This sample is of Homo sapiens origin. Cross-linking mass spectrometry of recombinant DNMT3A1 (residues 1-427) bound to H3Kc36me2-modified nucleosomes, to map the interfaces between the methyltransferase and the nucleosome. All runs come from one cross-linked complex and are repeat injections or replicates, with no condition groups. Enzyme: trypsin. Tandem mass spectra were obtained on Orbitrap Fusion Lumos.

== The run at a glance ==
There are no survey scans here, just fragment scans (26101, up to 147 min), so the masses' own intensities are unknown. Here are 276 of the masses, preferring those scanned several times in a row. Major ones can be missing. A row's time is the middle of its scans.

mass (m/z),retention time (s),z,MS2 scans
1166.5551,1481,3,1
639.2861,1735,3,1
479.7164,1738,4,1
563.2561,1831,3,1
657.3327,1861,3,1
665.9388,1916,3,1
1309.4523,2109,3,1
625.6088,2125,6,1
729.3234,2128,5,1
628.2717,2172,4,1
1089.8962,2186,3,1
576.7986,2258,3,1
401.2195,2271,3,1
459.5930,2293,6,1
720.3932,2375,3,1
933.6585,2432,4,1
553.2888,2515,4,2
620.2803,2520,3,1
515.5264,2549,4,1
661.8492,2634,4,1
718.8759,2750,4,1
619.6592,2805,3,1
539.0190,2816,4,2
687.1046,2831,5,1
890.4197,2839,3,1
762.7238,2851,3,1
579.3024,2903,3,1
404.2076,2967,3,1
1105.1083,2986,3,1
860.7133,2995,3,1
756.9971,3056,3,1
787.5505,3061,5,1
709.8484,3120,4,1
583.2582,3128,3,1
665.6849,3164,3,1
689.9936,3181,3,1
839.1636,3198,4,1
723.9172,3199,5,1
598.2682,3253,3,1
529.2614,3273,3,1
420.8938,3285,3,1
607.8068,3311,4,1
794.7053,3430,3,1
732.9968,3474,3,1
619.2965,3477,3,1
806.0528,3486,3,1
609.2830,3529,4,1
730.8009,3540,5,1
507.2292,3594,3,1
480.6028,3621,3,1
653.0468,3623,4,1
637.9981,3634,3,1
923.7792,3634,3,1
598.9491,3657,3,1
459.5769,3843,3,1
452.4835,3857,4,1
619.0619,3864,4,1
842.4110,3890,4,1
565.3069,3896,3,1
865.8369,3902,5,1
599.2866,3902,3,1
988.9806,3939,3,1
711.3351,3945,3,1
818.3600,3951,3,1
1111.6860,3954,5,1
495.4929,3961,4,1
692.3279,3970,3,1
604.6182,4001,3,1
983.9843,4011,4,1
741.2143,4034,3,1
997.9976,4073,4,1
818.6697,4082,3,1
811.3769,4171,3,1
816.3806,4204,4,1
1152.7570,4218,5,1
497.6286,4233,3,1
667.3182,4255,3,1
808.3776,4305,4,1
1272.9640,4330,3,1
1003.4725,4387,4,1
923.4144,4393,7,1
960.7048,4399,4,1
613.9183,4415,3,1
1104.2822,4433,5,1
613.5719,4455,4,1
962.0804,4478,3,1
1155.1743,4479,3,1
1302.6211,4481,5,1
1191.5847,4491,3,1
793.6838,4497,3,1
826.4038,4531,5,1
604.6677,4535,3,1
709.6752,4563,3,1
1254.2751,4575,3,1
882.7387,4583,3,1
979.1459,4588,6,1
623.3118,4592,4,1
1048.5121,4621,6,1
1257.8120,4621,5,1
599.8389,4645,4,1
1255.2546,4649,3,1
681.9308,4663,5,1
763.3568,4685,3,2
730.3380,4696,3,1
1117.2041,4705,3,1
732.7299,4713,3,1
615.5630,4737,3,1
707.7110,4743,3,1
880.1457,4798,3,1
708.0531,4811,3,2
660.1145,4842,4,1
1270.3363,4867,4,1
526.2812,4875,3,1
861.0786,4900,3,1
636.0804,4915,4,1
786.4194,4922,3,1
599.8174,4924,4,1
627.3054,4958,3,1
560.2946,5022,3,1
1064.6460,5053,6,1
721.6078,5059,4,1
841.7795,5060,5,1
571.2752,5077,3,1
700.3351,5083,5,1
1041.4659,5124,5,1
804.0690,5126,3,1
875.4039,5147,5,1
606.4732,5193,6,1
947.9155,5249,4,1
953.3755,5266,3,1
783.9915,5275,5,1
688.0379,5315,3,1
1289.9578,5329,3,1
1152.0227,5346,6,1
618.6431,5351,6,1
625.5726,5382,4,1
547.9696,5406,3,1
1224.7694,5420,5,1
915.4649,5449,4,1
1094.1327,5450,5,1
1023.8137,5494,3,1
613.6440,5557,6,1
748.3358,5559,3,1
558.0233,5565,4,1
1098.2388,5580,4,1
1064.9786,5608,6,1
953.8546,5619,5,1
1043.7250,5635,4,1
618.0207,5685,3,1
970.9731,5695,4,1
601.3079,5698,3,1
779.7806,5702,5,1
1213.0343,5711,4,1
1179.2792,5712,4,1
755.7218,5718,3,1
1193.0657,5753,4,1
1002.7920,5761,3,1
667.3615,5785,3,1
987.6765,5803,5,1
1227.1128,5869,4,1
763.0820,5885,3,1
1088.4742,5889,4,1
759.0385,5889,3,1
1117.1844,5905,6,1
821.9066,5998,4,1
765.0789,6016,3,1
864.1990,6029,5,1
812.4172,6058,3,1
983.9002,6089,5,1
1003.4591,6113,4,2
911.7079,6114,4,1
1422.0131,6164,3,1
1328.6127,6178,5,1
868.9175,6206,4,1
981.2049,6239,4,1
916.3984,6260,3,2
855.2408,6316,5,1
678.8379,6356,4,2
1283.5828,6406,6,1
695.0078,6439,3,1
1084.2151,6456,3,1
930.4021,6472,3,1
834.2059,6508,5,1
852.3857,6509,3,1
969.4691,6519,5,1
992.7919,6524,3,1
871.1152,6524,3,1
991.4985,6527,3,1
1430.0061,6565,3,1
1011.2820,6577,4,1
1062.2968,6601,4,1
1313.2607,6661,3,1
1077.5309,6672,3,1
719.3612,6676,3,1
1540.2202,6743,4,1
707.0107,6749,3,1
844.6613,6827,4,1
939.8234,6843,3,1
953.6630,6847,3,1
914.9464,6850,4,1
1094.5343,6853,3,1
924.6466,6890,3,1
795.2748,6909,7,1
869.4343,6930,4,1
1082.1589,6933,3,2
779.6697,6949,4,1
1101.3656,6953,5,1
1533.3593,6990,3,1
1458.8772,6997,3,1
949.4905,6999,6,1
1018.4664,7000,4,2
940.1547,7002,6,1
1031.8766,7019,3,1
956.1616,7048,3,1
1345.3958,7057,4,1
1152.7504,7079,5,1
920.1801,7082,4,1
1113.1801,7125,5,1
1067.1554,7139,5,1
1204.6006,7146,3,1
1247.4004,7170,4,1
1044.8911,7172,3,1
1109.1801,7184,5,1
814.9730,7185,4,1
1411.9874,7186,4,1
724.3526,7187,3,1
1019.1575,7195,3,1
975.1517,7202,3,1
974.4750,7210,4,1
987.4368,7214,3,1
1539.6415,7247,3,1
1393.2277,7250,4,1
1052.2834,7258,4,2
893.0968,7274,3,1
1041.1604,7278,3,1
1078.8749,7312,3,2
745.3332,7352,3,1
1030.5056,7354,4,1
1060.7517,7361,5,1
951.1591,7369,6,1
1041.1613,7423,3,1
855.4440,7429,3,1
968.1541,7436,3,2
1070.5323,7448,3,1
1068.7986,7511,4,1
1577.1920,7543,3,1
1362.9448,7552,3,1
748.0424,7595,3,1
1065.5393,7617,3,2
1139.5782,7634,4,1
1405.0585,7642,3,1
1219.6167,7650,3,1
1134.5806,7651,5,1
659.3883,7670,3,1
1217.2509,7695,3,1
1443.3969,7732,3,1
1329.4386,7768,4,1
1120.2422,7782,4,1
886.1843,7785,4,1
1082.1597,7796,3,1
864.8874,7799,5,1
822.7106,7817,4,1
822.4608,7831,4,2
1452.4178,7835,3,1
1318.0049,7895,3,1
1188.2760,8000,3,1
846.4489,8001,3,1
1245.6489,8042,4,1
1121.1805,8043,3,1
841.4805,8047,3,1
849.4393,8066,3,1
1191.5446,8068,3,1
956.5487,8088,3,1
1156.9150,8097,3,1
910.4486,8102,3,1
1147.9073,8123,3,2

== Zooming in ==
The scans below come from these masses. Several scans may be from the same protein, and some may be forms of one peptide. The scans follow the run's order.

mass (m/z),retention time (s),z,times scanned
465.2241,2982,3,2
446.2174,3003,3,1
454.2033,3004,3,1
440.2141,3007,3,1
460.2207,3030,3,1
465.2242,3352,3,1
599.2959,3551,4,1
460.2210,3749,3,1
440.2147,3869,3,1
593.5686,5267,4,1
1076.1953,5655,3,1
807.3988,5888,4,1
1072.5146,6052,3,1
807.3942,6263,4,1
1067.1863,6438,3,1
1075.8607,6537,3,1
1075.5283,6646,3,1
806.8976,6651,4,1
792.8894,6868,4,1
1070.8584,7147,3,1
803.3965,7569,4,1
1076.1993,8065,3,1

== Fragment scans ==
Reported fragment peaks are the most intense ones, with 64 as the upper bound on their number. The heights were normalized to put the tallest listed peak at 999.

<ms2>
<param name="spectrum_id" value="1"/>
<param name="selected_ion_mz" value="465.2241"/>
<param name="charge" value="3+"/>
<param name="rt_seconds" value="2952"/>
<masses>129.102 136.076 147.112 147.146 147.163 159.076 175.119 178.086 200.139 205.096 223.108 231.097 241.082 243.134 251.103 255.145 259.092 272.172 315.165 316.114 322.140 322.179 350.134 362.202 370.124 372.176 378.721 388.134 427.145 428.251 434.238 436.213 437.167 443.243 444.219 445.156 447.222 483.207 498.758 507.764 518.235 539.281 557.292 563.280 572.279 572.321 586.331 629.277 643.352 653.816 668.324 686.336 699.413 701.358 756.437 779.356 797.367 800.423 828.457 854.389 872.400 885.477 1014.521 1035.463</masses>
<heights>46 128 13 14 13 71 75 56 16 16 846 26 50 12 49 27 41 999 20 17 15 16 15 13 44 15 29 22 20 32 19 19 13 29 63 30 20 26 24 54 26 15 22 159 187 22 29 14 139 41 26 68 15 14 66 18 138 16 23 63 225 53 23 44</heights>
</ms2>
Interpreted peaks: y1 at 175.119 | y2 at 272.172 | y3 at 444.219 | y4 at 572.321 | y5 at 643.352 | y5^2+ at 322.179 | y6 at 756.437 | y6^2+ at 378.721 | y7 at 885.477 | y7^2+ at 443.243 | y8 at 1014.521 | y8^2+ at 507.764 | y9^2+ at 572.279 | y10^2+ at 653.816 | y10^3+ at 436.213 | b2 at 251.103 | y2-NH3 at 255.145 | y7-H2O^2+ at 434.238 | y8-H2O^2+ at 498.758 | y9-H2O^2+ at 563.280 | a2 at 223.108 | internal AK at 200.139 | internal EE-CO at 231.097 | internal EE-H2O at 241.082 | internal EL at 243.134 | internal EE at 259.092 | internal EEE-H2O at 370.124 | internal EEL at 372.176 | internal EEE at 388.134 | immonium Y at 136.076
Best candidate: SYEEELAKD(cam)PR
Reliability: fairly confident
Source protein: Maltose/maltodextrin-binding periplasmic protein (malE, P0AEX9, Escherichia coli)

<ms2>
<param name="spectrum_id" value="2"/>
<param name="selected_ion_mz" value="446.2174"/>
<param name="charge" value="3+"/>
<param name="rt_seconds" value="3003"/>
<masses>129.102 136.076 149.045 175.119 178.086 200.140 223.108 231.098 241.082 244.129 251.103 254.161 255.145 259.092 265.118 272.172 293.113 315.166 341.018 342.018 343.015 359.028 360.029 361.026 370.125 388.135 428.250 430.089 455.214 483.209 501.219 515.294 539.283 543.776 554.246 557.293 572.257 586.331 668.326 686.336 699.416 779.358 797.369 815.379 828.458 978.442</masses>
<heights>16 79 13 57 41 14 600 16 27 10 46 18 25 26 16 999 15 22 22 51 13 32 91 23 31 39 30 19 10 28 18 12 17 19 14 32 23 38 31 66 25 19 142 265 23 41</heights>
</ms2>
Compared with scan 1, this peptide measures about 57.02 Da lighter. The peaks in common include scan 1's b2, y1 and y2. Moved by the same mass, divided by the ion's charge: scan 1's y4 to 515.294, y5 to 586.331, y6 to 699.416, y7 to 828.458, y9^2+ to 543.776.
Interpreted peaks: y1 at 175.119 | y2 at 272.172 | y4 at 515.294 | y5 at 586.331 | y6 at 699.416 | y7 at 828.458 | y9^2+ at 543.776 | b2 at 251.103 | y2-H2O at 254.161 | y2-NH3 at 255.145 | a2 at 223.108 | internal AK at 200.140 | internal EE-CO at 231.098 | internal EE-H2O at 241.082 | internal KD at 244.129 | internal EE at 259.092 | internal YE-CO at 265.118 | internal YE at 293.113 | internal AKD at 315.166 | internal EEE-H2O at 370.125 | internal EEE at 388.135 | internal LAKD at 428.250 | internal EEEL at 501.219 | immonium Y at 136.076
Best candidate: SYEEELAKDPR
Reliability: confident
Source protein: Maltose/maltodextrin-binding periplasmic protein (malE, P0AEX9, Escherichia coli)

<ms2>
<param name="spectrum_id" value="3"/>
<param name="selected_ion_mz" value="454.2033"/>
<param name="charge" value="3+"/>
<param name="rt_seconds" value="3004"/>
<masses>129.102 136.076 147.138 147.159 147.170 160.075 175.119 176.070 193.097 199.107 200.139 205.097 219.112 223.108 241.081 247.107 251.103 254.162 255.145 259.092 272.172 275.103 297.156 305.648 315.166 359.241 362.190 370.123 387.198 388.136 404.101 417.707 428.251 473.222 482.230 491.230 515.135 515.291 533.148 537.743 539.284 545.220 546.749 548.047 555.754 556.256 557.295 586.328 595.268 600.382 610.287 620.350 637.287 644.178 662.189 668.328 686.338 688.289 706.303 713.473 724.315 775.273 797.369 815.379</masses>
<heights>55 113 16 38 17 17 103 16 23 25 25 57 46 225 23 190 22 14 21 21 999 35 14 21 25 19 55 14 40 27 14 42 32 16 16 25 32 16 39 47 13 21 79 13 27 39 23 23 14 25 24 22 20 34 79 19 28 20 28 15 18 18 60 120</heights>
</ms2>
Against scan 2, this peptide measures about 23.96 Da heavier. Recurring here: that scan's b2, y1, y2, y4 and y5. Moved by the same mass, divided by the ion's charge: scan 2's y9^2+ to 555.754.
Interpreted peaks: y1 at 175.119 | y2 at 272.172 | y3 at 387.198 | y4 at 515.291 | y5 at 586.328 | y8^2+ at 491.230 | y9^2+ at 555.754 | y10^2+ at 637.287 | b2 at 251.103 | b4 at 533.148 | b5 at 662.189 | b6 at 775.273 | b9^2+ at 545.220 | y2-H2O at 254.162 | y2-NH3 at 255.145 | y8-H2O^2+ at 482.230 | y9-H2O^2+ at 546.749 | b4-H2O at 515.135 | b5-H2O at 644.178 | a2 at 223.108 | internal AK at 200.139 | internal AKD at 315.166 | internal LAKD at 428.251 | immonium Y at 136.076
Best candidate: SYEEELAKDPR with an aluminium ion in place of three protons (+23.958 Da); the site is not settled
Reliability: fairly confident
Source protein: Maltose/maltodextrin-binding periplasmic protein (malE, P0AEX9, Escherichia coli)

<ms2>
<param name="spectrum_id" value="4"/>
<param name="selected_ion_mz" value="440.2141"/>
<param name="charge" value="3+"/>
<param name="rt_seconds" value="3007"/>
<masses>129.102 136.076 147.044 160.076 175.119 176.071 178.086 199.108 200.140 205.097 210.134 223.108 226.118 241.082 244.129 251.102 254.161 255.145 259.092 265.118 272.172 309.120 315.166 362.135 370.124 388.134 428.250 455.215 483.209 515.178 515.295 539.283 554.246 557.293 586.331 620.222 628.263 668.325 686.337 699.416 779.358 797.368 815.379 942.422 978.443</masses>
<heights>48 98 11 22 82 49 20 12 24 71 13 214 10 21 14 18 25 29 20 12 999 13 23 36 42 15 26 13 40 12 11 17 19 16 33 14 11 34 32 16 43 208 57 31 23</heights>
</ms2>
Interpreted peaks: y1 at 175.119 | y2 at 272.172 | y4 at 515.295 | y5 at 586.331 | y6 at 699.416 | b2 at 251.102 | b3 at 362.135 | b5 at 620.222 | y2-H2O at 254.161 | y2-NH3 at 255.145 | a2 at 223.108 | internal AK at 200.140 | internal E(-h2o)E at 241.082 | internal KD at 244.129 | internal EE at 259.092 | internal AKD at 315.166 | internal E(-h2o)EE at 370.124 | internal LAKD at 428.250 | internal E(-h2o)EEL at 483.209 | immonium Y at 136.076
Best candidate: SYE(-h2o)EELAKDPR
Reliability: tentative
Close rivals: SYEE(-h2o)ELAKDPR (doubtful); SYEEE(-h2o)LAKDPR (doubtful)
Source protein: Maltose/maltodextrin-binding periplasmic protein (malE, P0AEX9, Escherichia coli)

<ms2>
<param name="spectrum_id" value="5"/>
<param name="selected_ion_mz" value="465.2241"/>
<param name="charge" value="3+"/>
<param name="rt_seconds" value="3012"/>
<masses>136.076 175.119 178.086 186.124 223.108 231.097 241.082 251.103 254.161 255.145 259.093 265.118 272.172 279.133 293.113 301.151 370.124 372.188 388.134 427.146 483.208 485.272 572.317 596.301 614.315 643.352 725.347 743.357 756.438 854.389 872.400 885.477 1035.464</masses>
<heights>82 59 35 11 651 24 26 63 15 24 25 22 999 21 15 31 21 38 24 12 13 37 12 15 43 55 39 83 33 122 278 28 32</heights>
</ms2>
Same precursor as scan 1. A modification may sit on another residue here, which would move the fragments between the two sites. Recurring here: scan 1's b2, y1, y2, y4, y5, y6 and y7.
Interpreted peaks: y1 at 175.119 | y2 at 272.172 | y4 at 572.317 | y5 at 643.352 | y6 at 756.438 | y7 at 885.477 | b2 at 251.103 | y2-H2O at 254.161 | y2-NH3 at 255.145 | a2 at 223.108 | internal EE-CO at 231.097 | internal EE-H2O at 241.082 | internal EE at 259.093 | internal YE-CO at 265.118 | internal YE at 293.113 | internal K(cam)D at 301.151 | internal EEE-H2O at 370.124 | internal AK(cam)D at 372.188 | internal EEE at 388.134 | internal LAK(cam)D at 485.272 | immonium Y at 136.076
Best candidate: SYEEELAK(cam)DPR
Reliability: tentative
Close rivals: SYEEELAKD(cam)PR (doubtful)
Source protein: Maltose/maltodextrin-binding periplasmic protein (malE, P0AEX9, Escherichia coli), if the peptide is right

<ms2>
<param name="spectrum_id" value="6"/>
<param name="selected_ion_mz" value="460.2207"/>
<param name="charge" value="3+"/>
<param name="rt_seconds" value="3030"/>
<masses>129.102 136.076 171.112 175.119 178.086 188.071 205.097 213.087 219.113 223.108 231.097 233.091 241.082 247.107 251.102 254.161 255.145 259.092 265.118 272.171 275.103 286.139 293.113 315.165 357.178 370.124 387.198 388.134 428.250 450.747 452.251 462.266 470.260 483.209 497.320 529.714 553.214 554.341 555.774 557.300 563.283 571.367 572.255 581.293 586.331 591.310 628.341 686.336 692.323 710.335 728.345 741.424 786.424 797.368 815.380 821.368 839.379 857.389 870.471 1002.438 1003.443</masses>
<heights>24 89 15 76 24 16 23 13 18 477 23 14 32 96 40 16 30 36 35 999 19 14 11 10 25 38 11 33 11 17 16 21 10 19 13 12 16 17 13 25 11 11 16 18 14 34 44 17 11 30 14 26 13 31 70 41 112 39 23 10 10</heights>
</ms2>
Relative to scan 1, the neutral mass is about 15.01 Da lighter. The peaks in common include that scan's b2, y1 and y2. Moved by the same mass: scan 1's y4 to 557.300, y5 to 628.341, y6 to 741.424, y7 to 870.471.
Interpreted peaks: y1 at 175.119 | y2 at 272.171 | y3 at 387.198 | y4 at 557.300 | y5 at 628.341 | y6 at 741.424 | y7 at 870.471 | b2 at 251.102 | y2-H2O at 254.161 | y2-NH3 at 255.145 | y9-H2O^2+ at 555.774 | b2-H2O at 233.091 | a2 at 223.108 | internal DP at 213.087 | internal EE-CO at 231.097 | internal EE-H2O at 241.082 | internal EE at 259.092 | internal YE-CO at 265.118 | internal YE-H2O at 275.103 | internal K(ac)D at 286.139 | internal YE at 293.113 | internal AK(ac)D at 357.178 | internal EEE-H2O at 370.124 | internal EEE at 388.134 | internal LAK(ac)D at 470.260 | immonium Y at 136.076
Best candidate: SYEEELAK(ac)DPR
Reliability: fairly confident
Source protein: Maltose/maltodextrin-binding periplasmic protein (malE, P0AEX9, Escherichia coli)

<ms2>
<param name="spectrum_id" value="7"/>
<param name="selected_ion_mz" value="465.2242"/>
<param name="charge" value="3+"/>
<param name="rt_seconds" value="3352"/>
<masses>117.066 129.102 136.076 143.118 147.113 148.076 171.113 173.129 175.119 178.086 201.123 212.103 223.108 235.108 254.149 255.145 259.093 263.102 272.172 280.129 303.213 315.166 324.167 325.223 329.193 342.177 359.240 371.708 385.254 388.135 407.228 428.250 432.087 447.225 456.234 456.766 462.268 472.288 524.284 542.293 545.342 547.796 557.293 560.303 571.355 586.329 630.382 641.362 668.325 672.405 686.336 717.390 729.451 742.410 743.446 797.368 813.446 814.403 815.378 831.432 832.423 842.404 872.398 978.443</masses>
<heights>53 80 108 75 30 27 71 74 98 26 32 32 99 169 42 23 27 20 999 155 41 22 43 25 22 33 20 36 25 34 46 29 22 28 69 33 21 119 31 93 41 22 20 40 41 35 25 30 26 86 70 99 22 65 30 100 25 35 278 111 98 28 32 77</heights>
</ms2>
Interpreted peaks: no ion series assigned
Best candidate: none found

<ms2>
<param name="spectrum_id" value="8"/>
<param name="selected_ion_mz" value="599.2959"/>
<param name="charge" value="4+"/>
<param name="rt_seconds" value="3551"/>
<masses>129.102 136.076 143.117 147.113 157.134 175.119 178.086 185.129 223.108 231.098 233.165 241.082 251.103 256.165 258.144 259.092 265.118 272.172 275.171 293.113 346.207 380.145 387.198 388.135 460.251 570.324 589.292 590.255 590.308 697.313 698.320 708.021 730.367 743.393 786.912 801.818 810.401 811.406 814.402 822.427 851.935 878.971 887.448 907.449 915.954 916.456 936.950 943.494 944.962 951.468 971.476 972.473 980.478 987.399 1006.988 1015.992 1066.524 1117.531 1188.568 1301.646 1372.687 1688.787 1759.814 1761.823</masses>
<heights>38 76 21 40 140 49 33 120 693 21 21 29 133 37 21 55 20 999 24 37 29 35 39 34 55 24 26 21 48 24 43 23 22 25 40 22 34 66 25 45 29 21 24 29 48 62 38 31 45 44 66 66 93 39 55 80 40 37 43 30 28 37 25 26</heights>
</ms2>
Relative to scan 1, this peptide measures about 1000.50 Da heavier. The peaks in common include scan 1's b2. Moved by the same mass, divided by the ion's charge: scan 1's y5^2+ to 822.427 (y15^2+ here), y6^2+ to 878.971 (y16^2+ here), y7^2+ to 943.494 (y17^2+ here).
Interpreted peaks: y1 at 147.113 | y2 at 275.171 | y3 at 346.207 | y4 at 460.251 | y5 at 589.292 | y14^2+ at 786.912 | y15^2+ at 822.427 | y16^2+ at 878.971 | y17^2+ at 943.494 | b2 at 251.103 | b3 at 380.145 | y1-H2O at 129.102 | y2-NH3 at 258.144 | a2 at 223.108 | internal IAA at 256.165 | internal EEE at 388.135 | immonium Y at 136.076
Best candidate: SYEEELAKDPRIAATMENAQK
Reliability: confident
Source protein: Maltose/maltodextrin-binding periplasmic protein (malE, P0AEX9, Escherichia coli)

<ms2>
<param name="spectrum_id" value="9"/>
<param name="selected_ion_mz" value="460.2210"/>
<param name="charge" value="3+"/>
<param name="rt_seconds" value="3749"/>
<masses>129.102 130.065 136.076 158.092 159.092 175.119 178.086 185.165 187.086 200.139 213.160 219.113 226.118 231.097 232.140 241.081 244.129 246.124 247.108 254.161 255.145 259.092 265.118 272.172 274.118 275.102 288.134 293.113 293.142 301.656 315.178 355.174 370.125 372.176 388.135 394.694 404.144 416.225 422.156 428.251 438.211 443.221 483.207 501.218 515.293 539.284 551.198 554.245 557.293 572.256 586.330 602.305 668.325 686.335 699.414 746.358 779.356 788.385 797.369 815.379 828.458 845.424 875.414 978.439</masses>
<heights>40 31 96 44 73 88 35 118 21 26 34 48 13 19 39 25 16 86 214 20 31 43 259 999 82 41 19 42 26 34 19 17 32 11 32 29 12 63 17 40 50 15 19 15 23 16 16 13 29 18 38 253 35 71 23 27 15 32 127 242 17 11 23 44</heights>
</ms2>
Compared with scan 2, the neutral mass is about 42.01 Da heavier. Recurring here: scan 2's y1, y2, y4, y5, y6 and y7. Shifted by that mass: scan 2's b2 to 293.113.
Interpreted peaks: y1 at 175.119 | y2 at 272.172 | y4 at 515.293 | y5 at 586.330 | y6 at 699.414 | y7 at 828.458 | b2 at 293.113 | b3 at 422.156 | b4 at 551.198 | b9^2+ at 554.245 | y1-NH3 at 158.092 | y2-H2O at 254.161 | y2-NH3 at 255.145 | b2-H2O at 275.102 | b3-H2O at 404.144 | a2 at 265.118 | internal AK at 200.139 | internal EE-CO at 231.097 | internal EE-H2O at 241.081 | internal KD at 244.129 | internal EE at 259.092 | internal EEE-H2O at 370.125 | internal EEL at 372.176 | internal EEE at 388.135 | internal LAKD at 428.251 | internal EEEL at 501.218 | immonium Y at 136.076
Best candidate: (ac)-SYEEELAKDPR
Reliability: fairly confident
Source protein: Maltose/maltodextrin-binding periplasmic protein (malE, P0AEX9, Escherichia coli)

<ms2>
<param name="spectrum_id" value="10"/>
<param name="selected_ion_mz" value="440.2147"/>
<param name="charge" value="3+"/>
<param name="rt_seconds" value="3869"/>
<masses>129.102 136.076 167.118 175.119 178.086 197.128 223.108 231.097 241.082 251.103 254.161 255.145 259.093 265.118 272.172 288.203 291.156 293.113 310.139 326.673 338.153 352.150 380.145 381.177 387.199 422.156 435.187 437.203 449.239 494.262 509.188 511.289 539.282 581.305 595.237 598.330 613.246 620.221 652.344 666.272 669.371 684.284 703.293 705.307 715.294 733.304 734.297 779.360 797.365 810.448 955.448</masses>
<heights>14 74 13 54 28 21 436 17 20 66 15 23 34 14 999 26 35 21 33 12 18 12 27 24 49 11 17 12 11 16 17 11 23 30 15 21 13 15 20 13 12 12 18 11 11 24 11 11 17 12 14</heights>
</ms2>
Relative to scan 2, the neutral mass is about 18.01 Da lighter. The peaks in common include scan 2's b2, y1 and y2. Shifted by that mass: that scan's y7 to 810.448.
Interpreted peaks: y1 at 175.119 | y2 at 272.172 | y3 at 387.199 | y7 at 810.448 | b2 at 251.103 | b3 at 380.145 | b4 at 509.188 | b5 at 620.221 | b6 at 733.304 | y2-H2O at 254.161 | y2-NH3 at 255.145 | b6-H2O at 715.294 | a2 at 223.108 | a3 at 352.150 | a6 at 705.307 | internal EE-CO at 231.097 | internal EE(-h2o) at 241.082 | internal EE at 259.093 | internal YE-CO at 265.118 | internal YE at 293.113 | internal YEE at 422.156 | immonium Y at 136.076
Best candidate: SYEEE(-h2o)LAKDPR
Reliability: leaning
Source protein: Maltose/maltodextrin-binding periplasmic protein (malE, P0AEX9, Escherichia coli), if the peptide is right

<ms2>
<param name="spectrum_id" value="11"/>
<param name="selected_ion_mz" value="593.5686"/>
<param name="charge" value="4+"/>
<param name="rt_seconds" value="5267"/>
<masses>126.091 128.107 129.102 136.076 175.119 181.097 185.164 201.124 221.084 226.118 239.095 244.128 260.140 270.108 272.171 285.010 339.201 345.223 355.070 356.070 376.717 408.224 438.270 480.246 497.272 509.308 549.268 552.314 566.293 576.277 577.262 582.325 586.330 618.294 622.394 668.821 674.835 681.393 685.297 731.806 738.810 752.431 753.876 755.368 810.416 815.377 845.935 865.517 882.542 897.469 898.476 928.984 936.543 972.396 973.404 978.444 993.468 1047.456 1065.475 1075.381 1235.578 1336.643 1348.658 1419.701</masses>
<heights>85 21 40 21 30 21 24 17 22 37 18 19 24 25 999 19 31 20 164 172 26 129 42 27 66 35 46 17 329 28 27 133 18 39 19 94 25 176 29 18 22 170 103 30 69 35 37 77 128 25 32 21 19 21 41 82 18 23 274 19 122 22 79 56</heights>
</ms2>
Compared with scan 9, this peptide measures about 992.60 Da heavier. The peaks in common include that scan's y1, y2 and y5.
Interpreted peaks: y1 at 175.119 | y2 at 272.171 | y5 at 586.330 | y11 at 1336.643 | y11^2+ at 668.821 | y12^2+ at 753.876 | y13^2+ at 810.416 | y14^2+ at 845.935 | b2 at 244.128 | b6 at 582.325 | b7 at 681.393 | b8 at 752.431 | b8^2+ at 376.717 | b9 at 865.517 | b17^2+ at 928.984 | b2-H2O at 226.118 | b10-H2O^2+ at 509.308 | internal PLGA at 339.201 | internal PLGAV at 438.270 | immonium K(ac)-NH3 at 126.091 | immonium Y at 136.076
Best candidate: DKPLGAVALK(ac)SYEEELAKDPR
Reliability: fairly confident
Source protein: Maltose/maltodextrin-binding periplasmic protein (malE, P0AEX9, Escherichia coli)

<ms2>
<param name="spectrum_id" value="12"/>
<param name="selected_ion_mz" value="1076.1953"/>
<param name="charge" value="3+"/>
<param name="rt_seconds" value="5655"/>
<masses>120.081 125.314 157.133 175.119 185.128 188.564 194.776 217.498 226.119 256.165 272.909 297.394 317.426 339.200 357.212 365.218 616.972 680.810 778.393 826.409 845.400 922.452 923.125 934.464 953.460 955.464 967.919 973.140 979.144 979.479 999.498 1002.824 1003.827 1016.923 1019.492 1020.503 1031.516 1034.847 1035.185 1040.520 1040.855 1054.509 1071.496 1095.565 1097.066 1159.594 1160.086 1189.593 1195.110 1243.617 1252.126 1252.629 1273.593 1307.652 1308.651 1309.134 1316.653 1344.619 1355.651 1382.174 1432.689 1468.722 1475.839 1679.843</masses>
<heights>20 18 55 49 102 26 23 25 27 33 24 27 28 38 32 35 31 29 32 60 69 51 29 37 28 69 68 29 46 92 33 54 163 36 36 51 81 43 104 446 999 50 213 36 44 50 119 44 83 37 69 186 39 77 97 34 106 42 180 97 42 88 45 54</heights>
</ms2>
Interpreted peaks: y1 at 175.119 | y8 at 999.498 | y11 at 1355.651 | y14 at 1679.843 | b2 at 185.128 | b3 at 256.165 | b4 at 357.212 | y18-H2O^2+ at 1054.509 | b4-H2O at 339.200 | a2 at 157.133 | immonium F at 120.081
Best candidate: IAATMENAQK(ac)GEIM(ox)PNIPQMSAFWYAVR via the M+1 peak
Reliability: doubtful
Close rivals: IAATM(ox)ENAQK(ac)GEIMPNIPQMSAFWYAVR via the M+1 peak (doubtful)
Source protein: Maltose/maltodextrin-binding periplasmic protein (malE, P0AEX9, Escherichia coli), if the peptide is right

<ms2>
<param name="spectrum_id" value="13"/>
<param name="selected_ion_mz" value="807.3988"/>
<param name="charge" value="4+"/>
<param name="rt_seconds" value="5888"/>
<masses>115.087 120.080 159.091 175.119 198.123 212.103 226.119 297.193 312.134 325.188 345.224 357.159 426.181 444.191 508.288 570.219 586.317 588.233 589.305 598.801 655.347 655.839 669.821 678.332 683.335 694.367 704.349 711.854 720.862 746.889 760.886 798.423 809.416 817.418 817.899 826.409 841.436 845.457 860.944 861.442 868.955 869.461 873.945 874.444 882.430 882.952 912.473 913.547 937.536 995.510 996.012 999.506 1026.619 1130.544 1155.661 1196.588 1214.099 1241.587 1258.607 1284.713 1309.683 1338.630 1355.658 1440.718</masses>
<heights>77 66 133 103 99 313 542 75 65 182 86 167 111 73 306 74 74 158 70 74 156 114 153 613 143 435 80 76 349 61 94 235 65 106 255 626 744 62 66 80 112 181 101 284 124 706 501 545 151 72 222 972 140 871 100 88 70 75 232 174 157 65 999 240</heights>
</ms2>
Interpreted peaks: y1 at 175.119 | y3 at 345.224 | y4 at 508.288 | y5 at 694.367 | y6 at 841.436 | y7 at 912.473 | y8 at 999.506 | y9 at 1130.544 | y10 at 1258.607 | y11 at 1355.658 | y11^2+ at 678.332 | y10-NH3 at 1241.587 | y11-NH3 at 1338.630 | y11-NH3^2+ at 669.821 | b7-CH4SO at 683.335 | b9-CH4SO at 882.430 | internal PQ-CO at 198.123 | internal PN at 212.103 | internal PQ at 226.119 | internal PNI at 325.188 | internal PQM at 357.159 | internal PQMS at 444.191 | immonium F at 120.080 | immonium W at 159.091
Best candidate: IAATM(ox)ENAQK(ac)GEIMPNIPQMSAFWYAVR via the M+1 peak
Reliability: tentative
Close rivals: IAATMENAQK(ac)GEIM(ox)PNIPQMSAFWYAVR via the M+1 peak (doubtful); (ac)-IAATM(ox)ENAQKGEIMPNIPQMSAFWYAVR via the M+1 peak (doubtful)
Source protein: Maltose/maltodextrin-binding periplasmic protein (malE, P0AEX9, Escherichia coli)

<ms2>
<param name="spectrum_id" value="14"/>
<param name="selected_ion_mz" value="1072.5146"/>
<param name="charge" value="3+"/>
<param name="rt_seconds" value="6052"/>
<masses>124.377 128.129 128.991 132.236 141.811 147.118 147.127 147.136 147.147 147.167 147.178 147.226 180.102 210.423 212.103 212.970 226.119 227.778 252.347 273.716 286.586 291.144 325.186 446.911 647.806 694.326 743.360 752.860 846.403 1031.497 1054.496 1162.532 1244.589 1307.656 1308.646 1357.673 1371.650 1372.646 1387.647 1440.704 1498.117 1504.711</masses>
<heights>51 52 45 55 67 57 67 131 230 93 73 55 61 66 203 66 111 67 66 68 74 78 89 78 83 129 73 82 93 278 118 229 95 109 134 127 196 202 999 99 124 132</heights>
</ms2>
Interpreted peaks: y8 at 1031.497 | y9 at 1162.532 | y11 at 1387.647 | y11^2+ at 694.326 | b12 at 1244.589 | b13 at 1357.673 | b14 at 1504.711 | b14^2+ at 752.860 | b14-CH4SO at 1440.704 | internal PNI at 325.186
Best candidate: IAATMENAQKGEIM(ox)PNIPQMSAFW(diox)YAVR
Reliability: doubtful
Source protein: Maltose/maltodextrin-binding periplasmic protein (malE, P0AEX9, Escherichia coli), if the peptide is right

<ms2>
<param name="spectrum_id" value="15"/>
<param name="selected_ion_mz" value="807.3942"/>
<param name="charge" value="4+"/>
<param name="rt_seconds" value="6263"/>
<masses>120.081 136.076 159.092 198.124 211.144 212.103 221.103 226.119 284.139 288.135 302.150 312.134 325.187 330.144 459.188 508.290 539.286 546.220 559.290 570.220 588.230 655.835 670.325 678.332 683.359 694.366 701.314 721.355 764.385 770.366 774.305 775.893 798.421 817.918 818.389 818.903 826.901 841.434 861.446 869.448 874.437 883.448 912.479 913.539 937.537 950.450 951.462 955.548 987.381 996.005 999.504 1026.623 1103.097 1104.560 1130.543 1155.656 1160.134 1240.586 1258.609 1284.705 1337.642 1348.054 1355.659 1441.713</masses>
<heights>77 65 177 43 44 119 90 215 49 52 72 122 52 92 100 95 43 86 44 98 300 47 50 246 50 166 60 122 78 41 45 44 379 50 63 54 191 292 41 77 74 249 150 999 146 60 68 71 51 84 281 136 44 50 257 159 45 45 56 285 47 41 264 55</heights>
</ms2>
Interpreted peaks: y4 at 508.290 | y5 at 694.366 | y6 at 841.434 | y7 at 912.479 | y8 at 999.504 | y9 at 1130.543 | y10 at 1258.609 | y11 at 1355.659 | y11^2+ at 678.332 | y10-H2O at 1240.586 | y11-H2O at 1337.642 | internal PNI at 325.187 | immonium F at 120.081 | immonium Y at 136.076 | immonium W at 159.092
Best candidate: (ac)-IAATM(ox)ENAQKGEIMPNIPQMSAFWYAVR via the M+1 peak
Reliability: doubtful
Close rivals: IAATM(ox)ENAQK(ac)GEIMPNIPQMSAFWYAVR via the M+1 peak (doubtful); IAATMENAQK(ac)GEIM(ox)PNIPQMSAFWYAVR via the M+1 peak (doubtful)
Source protein: Maltose/maltodextrin-binding periplasmic protein (malE, P0AEX9, Escherichia coli)

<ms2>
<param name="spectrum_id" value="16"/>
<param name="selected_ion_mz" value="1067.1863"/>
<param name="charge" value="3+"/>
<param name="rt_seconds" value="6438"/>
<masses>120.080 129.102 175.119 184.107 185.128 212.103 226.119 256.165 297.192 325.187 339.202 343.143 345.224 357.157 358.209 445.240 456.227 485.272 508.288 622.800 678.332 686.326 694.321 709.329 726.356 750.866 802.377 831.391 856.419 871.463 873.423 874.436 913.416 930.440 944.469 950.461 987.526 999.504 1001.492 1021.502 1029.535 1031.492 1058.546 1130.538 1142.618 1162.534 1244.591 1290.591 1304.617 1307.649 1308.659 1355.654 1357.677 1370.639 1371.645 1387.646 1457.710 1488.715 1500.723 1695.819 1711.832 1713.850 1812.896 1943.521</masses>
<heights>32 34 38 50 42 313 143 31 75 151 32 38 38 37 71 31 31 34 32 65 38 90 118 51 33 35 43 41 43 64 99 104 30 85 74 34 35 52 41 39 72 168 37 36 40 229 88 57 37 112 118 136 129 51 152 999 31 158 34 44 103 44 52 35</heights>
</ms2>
Interpreted peaks: y1 at 175.119 | y3 at 345.224 | y4 at 508.288 | y9 at 1162.534 | y10 at 1290.591 | y11 at 1387.646 | y11^2+ at 694.321 | y12 at 1500.723 | y12^2+ at 750.866 | y14 at 1711.832 | y14^2+ at 856.419 | b2 at 185.128 | b3 at 256.165 | b8 at 802.377 | b9 at 930.440 | b12 at 1244.591 | b12^2+ at 622.800 | b13 at 1357.677 | b14 at 1488.715 | b17 at 1812.896 | y7-NH3^2+ at 456.227 | b4-H2O at 339.202 | b9-NH3 at 913.416 | internal PN-CO at 184.107 | internal PN at 212.103 | internal PQ at 226.119 | internal PNI at 325.187 | internal MPN at 343.143 | immonium F at 120.080
Best candidate: IAATMENAQKGEIMPNIPQM(ox)SAFW(ox)YAVR
Reliability: fairly confident
Close rivals: IAATMENAQKGEIMPNIP(ox)QM(ox)SAFWYAVR (doubtful)
Source protein: Maltose/maltodextrin-binding periplasmic protein (malE, P0AEX9, Escherichia coli)

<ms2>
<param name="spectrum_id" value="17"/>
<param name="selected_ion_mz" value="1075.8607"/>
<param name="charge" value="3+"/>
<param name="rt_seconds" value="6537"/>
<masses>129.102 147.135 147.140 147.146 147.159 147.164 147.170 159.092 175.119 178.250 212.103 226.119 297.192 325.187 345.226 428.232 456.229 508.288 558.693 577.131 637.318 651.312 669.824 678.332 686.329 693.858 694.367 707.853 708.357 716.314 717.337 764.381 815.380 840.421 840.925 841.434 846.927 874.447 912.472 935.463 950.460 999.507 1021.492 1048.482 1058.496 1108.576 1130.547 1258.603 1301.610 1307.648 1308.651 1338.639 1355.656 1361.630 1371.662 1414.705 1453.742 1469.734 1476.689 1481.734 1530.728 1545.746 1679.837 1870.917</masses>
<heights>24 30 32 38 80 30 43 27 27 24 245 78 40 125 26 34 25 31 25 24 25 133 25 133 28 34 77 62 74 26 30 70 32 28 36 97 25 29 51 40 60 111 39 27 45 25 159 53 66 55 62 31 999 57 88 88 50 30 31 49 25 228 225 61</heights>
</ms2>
Interpreted peaks: y1 at 175.119 | y3 at 345.226 | y4 at 508.288 | y5 at 694.367 | y6 at 841.434 | y7 at 912.472 | y8 at 999.507 | y9 at 1130.547 | y10 at 1258.603 | y11 at 1355.656 | y11^2+ at 678.332 | y14 at 1679.837 | y14^2+ at 840.421 | b17 at 1870.917 | b26^2+ at 1476.689 | y11-NH3 at 1338.639 | y11-NH3^2+ at 669.824 | internal PN at 212.103 | internal PQ at 226.119 | internal PNI at 325.187 | internal IMPN at 456.229 | immonium W at 159.092 | y14^2+ M+1 at 840.925
Best candidate: (ac)-IAATM(ox)ENAQKGEIMPNIPQMSAFWYAVR
Reliability: doubtful
Close rivals: IAATM(ox)ENAQK(ac)GEIMPNIPQMSAFWYAVR (doubtful)
Source protein: Maltose/maltodextrin-binding periplasmic protein (malE, P0AEX9, Escherichia coli), if the peptide is right

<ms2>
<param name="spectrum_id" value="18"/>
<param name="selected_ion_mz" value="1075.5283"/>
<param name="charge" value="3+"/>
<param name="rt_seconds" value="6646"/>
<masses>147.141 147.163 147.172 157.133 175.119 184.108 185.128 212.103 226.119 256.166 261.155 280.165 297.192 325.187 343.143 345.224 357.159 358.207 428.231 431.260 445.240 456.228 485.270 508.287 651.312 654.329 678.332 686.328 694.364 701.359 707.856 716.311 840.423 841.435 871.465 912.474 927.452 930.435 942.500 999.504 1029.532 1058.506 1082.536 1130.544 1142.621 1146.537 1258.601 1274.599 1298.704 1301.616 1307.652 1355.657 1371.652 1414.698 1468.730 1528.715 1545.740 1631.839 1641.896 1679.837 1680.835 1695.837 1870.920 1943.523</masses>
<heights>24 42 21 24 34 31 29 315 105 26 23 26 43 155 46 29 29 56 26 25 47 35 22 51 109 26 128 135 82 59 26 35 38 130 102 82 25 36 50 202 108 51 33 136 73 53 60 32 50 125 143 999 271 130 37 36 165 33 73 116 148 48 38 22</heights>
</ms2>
Compared with scan 16, the neutral mass is about 25.03 Da heavier. Recurring here: scan 16's b2, b3, b9, y1, y3 and y4.
Interpreted peaks: y1 at 175.119 | y3 at 345.224 | y4 at 508.287 | y5 at 694.364 | y6 at 841.435 | y7 at 912.474 | y8 at 999.504 | y9 at 1130.544 | y10 at 1258.601 | y11 at 1355.657 | y11^2+ at 678.332 | y12 at 1468.730 | y14 at 1679.837 | y14^2+ at 840.423 | b2 at 185.128 | b3 at 256.166 | b9 at 930.435 | b12 at 1301.616 | b12^2+ at 651.312 | b13 at 1414.698 | b13^2+ at 707.856 | b14 at 1545.740 | b14-NH3 at 1528.715 | a2 at 157.133 | internal PN-CO at 184.108 | internal PN at 212.103 | internal PQ at 226.119 | internal PNI at 325.187 | internal MPN at 343.143 | internal PQM at 357.159 | internal IMPN at 456.228 | internal K(cam)GEI at 485.270 | y14 M+1 at 1680.835
Best candidate: IAATMENAQK(cam)GEIMPNIPQMSAFWYAVR
Reliability: tentative
Close rivals: IAATMENAQKGE(cam)IMPNIPQMSAFWYAVR (doubtful)
Source protein: Maltose/maltodextrin-binding periplasmic protein (malE, P0AEX9, Escherichia coli), if the peptide is right

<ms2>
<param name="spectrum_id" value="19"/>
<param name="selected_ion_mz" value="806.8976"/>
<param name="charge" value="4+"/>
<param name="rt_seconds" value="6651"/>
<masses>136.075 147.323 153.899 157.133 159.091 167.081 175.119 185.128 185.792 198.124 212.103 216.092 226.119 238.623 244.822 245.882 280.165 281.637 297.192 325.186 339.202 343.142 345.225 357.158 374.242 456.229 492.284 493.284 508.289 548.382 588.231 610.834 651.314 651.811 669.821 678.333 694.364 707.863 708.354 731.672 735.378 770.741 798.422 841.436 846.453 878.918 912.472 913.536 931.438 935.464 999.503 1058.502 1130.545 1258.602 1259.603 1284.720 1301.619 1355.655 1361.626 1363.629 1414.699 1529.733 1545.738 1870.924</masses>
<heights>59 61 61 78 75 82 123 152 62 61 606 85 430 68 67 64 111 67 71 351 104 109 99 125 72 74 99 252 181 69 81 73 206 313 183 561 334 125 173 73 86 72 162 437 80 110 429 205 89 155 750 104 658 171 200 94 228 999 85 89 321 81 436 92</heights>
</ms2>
Interpreted peaks: y1 at 175.119 | y3 at 345.225 | y4 at 508.289 | y5 at 694.364 | y6 at 841.436 | y7 at 912.472 | y8 at 999.503 | y9 at 1130.545 | y10 at 1258.602 | y11 at 1355.655 | y11^2+ at 678.333 | b2 at 185.128 | b12 at 1301.619 | b12^2+ at 651.314 | b13 at 1414.699 | b14 at 1545.738 | b16^2+ at 878.918 | b17^2+ at 935.464 | y11-NH3^2+ at 669.821 | b4-H2O at 339.202 | a2 at 157.133 | internal PQ-CO at 198.124 | internal PN at 212.103 | internal PQ at 226.119 | internal PNI at 325.186 | internal MPN at 343.142 | internal PQM at 357.158 | internal IMPN at 456.229 | immonium Y at 136.075 | immonium W at 159.091 | b12^2+ M+1 at 651.811 | y10 M+1 at 1259.603
Best candidate: IAATMENAQK(cam)GEIMPNIPQMSAFWYAVR
Reliability: tentative
Close rivals: IAATMENAQKGE(cam)IMPNIPQMSAFWYAVR (doubtful); IAATME(cam)NAQKGEIMPNIPQMSAFWYAVR (doubtful); IAATM(cam)ENAQKGEIMPNIPQMSAFWYAVR (doubtful)
Source protein: Maltose/maltodextrin-binding periplasmic protein (malE, P0AEX9, Escherichia coli), if the peptide is right

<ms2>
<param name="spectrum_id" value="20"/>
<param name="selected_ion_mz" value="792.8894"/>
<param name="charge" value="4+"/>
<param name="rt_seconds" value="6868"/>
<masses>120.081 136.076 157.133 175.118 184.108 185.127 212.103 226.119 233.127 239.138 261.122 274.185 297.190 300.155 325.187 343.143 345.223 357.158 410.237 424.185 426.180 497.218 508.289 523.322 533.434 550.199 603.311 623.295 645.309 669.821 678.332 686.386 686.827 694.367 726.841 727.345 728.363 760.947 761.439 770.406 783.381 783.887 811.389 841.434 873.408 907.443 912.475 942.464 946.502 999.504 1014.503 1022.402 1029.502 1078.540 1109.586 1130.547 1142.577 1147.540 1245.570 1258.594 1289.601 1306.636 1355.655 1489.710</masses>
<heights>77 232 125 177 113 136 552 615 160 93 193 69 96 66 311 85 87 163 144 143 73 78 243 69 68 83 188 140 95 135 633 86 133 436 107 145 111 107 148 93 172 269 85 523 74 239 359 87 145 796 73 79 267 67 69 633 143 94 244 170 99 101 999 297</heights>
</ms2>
Compared with scan 16, the neutral mass is about 31.01 Da lighter. The peaks in common include scan 16's b2, y1, y3 and y4.
Interpreted peaks: y1 at 175.118 | y2 at 274.185 | y3 at 345.223 | y4 at 508.289 | y5 at 694.367 | y6 at 841.434 | y7 at 912.475 | y8 at 999.504 | y9 at 1130.547 | y10 at 1258.594 | y11 at 1355.655 | y11^2+ at 678.332 | b2 at 185.127 | b12 at 1245.570 | b12^2+ at 623.295 | b14 at 1489.710 | b17^2+ at 907.443 | y11-NH3^2+ at 669.821 | y13-NH3^2+ at 783.381 | a2 at 157.133 | internal PN-CO at 184.108 | internal PN at 212.103 | internal PQ at 226.119 | internal GEI at 300.155 | internal PNI at 325.187 | internal MPN at 343.143 | internal PQM at 357.158 | internal FWY at 497.218 | immonium F at 120.081 | immonium Y at 136.076 | y13-NH3^2+ M+1 at 783.887
Best candidate: IAATMEN(deam)AQKGEIMPNIPQMSAFWYAVR
Reliability: tentative
Close rivals: IAATMENAQ(deam)KGEIMPNIPQMSAFWYAVR (doubtful)
Source protein: Maltose/maltodextrin-binding periplasmic protein (malE, P0AEX9, Escherichia coli)

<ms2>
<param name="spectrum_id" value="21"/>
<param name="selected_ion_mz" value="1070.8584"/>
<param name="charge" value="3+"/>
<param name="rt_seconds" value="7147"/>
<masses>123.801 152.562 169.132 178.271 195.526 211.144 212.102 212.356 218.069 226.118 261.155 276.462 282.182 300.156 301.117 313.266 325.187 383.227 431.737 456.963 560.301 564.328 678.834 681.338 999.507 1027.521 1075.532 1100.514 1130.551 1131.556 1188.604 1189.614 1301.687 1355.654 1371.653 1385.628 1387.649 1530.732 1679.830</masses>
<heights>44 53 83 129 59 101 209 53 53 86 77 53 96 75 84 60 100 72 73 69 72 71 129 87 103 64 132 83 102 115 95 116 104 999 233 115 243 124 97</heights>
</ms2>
Interpreted peaks: y8 at 999.507 | y9 at 1130.551 | y11 at 1355.654 | y14 at 1679.830 | b14 at 1530.732 | internal GEI at 300.156 | internal PNI at 325.187 | internal PNIPQM at 681.338 | y9 M+1 at 1131.556
Best candidate: (ac)-IAATMENAQKGEIMPNIPQMSAFWYAVR via the M+1 peak
Reliability: tentative
Close rivals: IAATMENAQK(ac)GEIMPNIPQMSAFWYAVR via the M+1 peak (doubtful)
Source protein: Maltose/maltodextrin-binding periplasmic protein (malE, P0AEX9, Escherichia coli), if the peptide is right

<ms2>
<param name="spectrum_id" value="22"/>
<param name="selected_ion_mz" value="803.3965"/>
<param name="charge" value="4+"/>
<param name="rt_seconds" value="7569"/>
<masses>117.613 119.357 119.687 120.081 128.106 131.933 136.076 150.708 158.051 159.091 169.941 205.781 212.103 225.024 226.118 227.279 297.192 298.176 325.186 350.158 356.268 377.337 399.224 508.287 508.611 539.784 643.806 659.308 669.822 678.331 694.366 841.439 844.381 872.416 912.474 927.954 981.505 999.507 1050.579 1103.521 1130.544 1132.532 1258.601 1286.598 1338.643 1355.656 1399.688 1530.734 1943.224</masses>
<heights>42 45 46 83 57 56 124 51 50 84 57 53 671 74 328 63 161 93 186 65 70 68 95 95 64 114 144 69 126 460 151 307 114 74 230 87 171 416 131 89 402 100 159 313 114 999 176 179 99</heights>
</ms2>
Interpreted peaks: y4 at 508.287 | y5 at 694.366 | y6 at 841.439 | y7 at 912.474 | y8 at 999.507 | y9 at 1130.544 | y10 at 1258.601 | y11 at 1355.656 | y11^2+ at 678.331 | b3 at 298.176 | b4 at 399.224 | b6 at 659.308 | b8 at 844.381 | b12 at 1286.598 | b12^2+ at 643.806 | b13 at 1399.688 | b14 at 1530.734 | b17^2+ at 927.954 | y11-NH3^2+ at 669.822 | a1 at 128.106 | internal PN at 212.103 | internal PQ at 226.118 | internal PNI at 325.186 | immonium F at 120.081 | immonium Y at 136.076 | immonium W at 159.091
Best candidate: (ac)-IAATMENAQKGEIMPNIPQMSAFWYAVR via the M+1 peak
Reliability: confident
Source protein: Maltose/maltodextrin-binding periplasmic protein (malE, P0AEX9, Escherichia coli)

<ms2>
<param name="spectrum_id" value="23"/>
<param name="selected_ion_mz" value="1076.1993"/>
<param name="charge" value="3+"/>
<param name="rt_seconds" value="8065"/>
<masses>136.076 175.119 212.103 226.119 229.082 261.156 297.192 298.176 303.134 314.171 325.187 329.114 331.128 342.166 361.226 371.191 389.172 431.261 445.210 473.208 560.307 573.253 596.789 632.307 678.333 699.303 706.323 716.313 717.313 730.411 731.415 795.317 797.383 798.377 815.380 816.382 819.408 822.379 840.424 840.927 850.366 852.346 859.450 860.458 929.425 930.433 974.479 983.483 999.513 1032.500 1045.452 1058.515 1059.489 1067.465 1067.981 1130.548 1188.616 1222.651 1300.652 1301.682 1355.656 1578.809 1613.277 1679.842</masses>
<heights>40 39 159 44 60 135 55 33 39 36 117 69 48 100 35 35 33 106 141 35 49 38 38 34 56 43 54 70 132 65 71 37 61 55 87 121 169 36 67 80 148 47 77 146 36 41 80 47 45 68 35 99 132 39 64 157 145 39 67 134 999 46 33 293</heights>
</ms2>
Interpreted peaks: y1 at 175.119 | y8 at 999.513 | y9 at 1130.548 | y11 at 1355.656 | y11^2+ at 678.333 | y14 at 1679.842 | y14^2+ at 840.424 | b3 at 298.176 | precursor^2+ at 1613.277 | internal PNI at 325.187 | immonium Y at 136.076 | y14^2+ M+1 at 840.927
Best candidate: (ac)-IAATMENAQKGEIM(ox)PNIPQMSAFWYAVR via the M+1 peak
Reliability: tentative
Close rivals: IAATMENAQK(ac)GEIM(ox)PNIPQMSAFWYAVR via the M+1 peak (doubtful)
Source protein: Maltose/maltodextrin-binding periplasmic protein (malE, P0AEX9, Escherichia coli), if the peptide is right

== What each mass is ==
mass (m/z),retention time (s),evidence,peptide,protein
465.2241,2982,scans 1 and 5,SYEEELAKD(cam)PR,malE
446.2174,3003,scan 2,SYEEELAKDPR,malE
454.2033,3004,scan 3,SYEEELAKDPR with an aluminium ion in place of three protons (+23.958 Da); the site is not settled,malE
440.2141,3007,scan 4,SYE(-h2o)EELAKDPR (site uncertain),malE
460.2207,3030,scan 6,SYEEELAK(ac)DPR,malE
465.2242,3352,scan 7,unknown,-
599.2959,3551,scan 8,SYEEELAKDPRIAATMENAQK,malE
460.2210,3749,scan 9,(ac)-SYEEELAKDPR,malE
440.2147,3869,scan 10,SYEEE(-h2o)LAKDPR (uncertain),"malE, if the peptide is right"
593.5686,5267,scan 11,DKPLGAVALK(ac)SYEEELAKDPR,malE
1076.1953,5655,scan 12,IAATMENAQK(ac)GEIM(ox)PNIPQMSAFWYAVR via the M+1 peak (only a guess),"malE, if the peptide is right"
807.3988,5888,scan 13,IAATM(ox)ENAQK(ac)GEIMPNIPQMSAFWYAVR via the M+1 peak (site uncertain),malE
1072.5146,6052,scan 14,IAATMENAQKGEIM(ox)PNIPQMSAFW(diox)YAVR (only a guess),"malE, if the peptide is right"
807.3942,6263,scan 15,(ac)-IAATM(ox)ENAQKGEIMPNIPQMSAFWYAVR via the M+1 peak (site uncertain),malE
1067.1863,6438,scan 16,IAATMENAQKGEIMPNIPQM(ox)SAFW(ox)YAVR (site uncertain),malE
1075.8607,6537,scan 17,(ac)-IAATM(ox)ENAQKGEIMPNIPQMSAFWYAVR (only a guess),"malE, if the peptide is right"
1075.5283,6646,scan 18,IAATMENAQK(cam)GEIMPNIPQMSAFWYAVR (uncertain),"malE, if the peptide is right"
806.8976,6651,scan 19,IAATMENAQK(cam)GEIMPNIPQMSAFWYAVR (only a guess),"malE, if the peptide is right"
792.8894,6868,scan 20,IAATMEN(deam)AQKGEIMPNIPQMSAFWYAVR (site uncertain),malE
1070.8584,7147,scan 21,(ac)-IAATMENAQKGEIMPNIPQMSAFWYAVR via the M+1 peak (only a guess),"malE, if the peptide is right"
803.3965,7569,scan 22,(ac)-IAATMENAQKGEIMPNIPQMSAFWYAVR via the M+1 peak,malE
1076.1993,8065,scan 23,(ac)-IAATMENAQKGEIM(ox)PNIPQMSAFWYAVR via the M+1 peak (only a guess),"malE, if the peptide is right"

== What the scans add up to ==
- Scans 1, 2, 3, 4, 6, 8, 9, 11, 13, 15, 16, 20 and 22: 4 peptides of Maltose/maltodextrin-binding periplasmic protein (malE, P0AEX9, Escherichia coli). These scans cover residues 322-370 of its 396 residues. Scans 5, 10, 12, 14, 17, 18, 19, 21 and 23 may belong here too.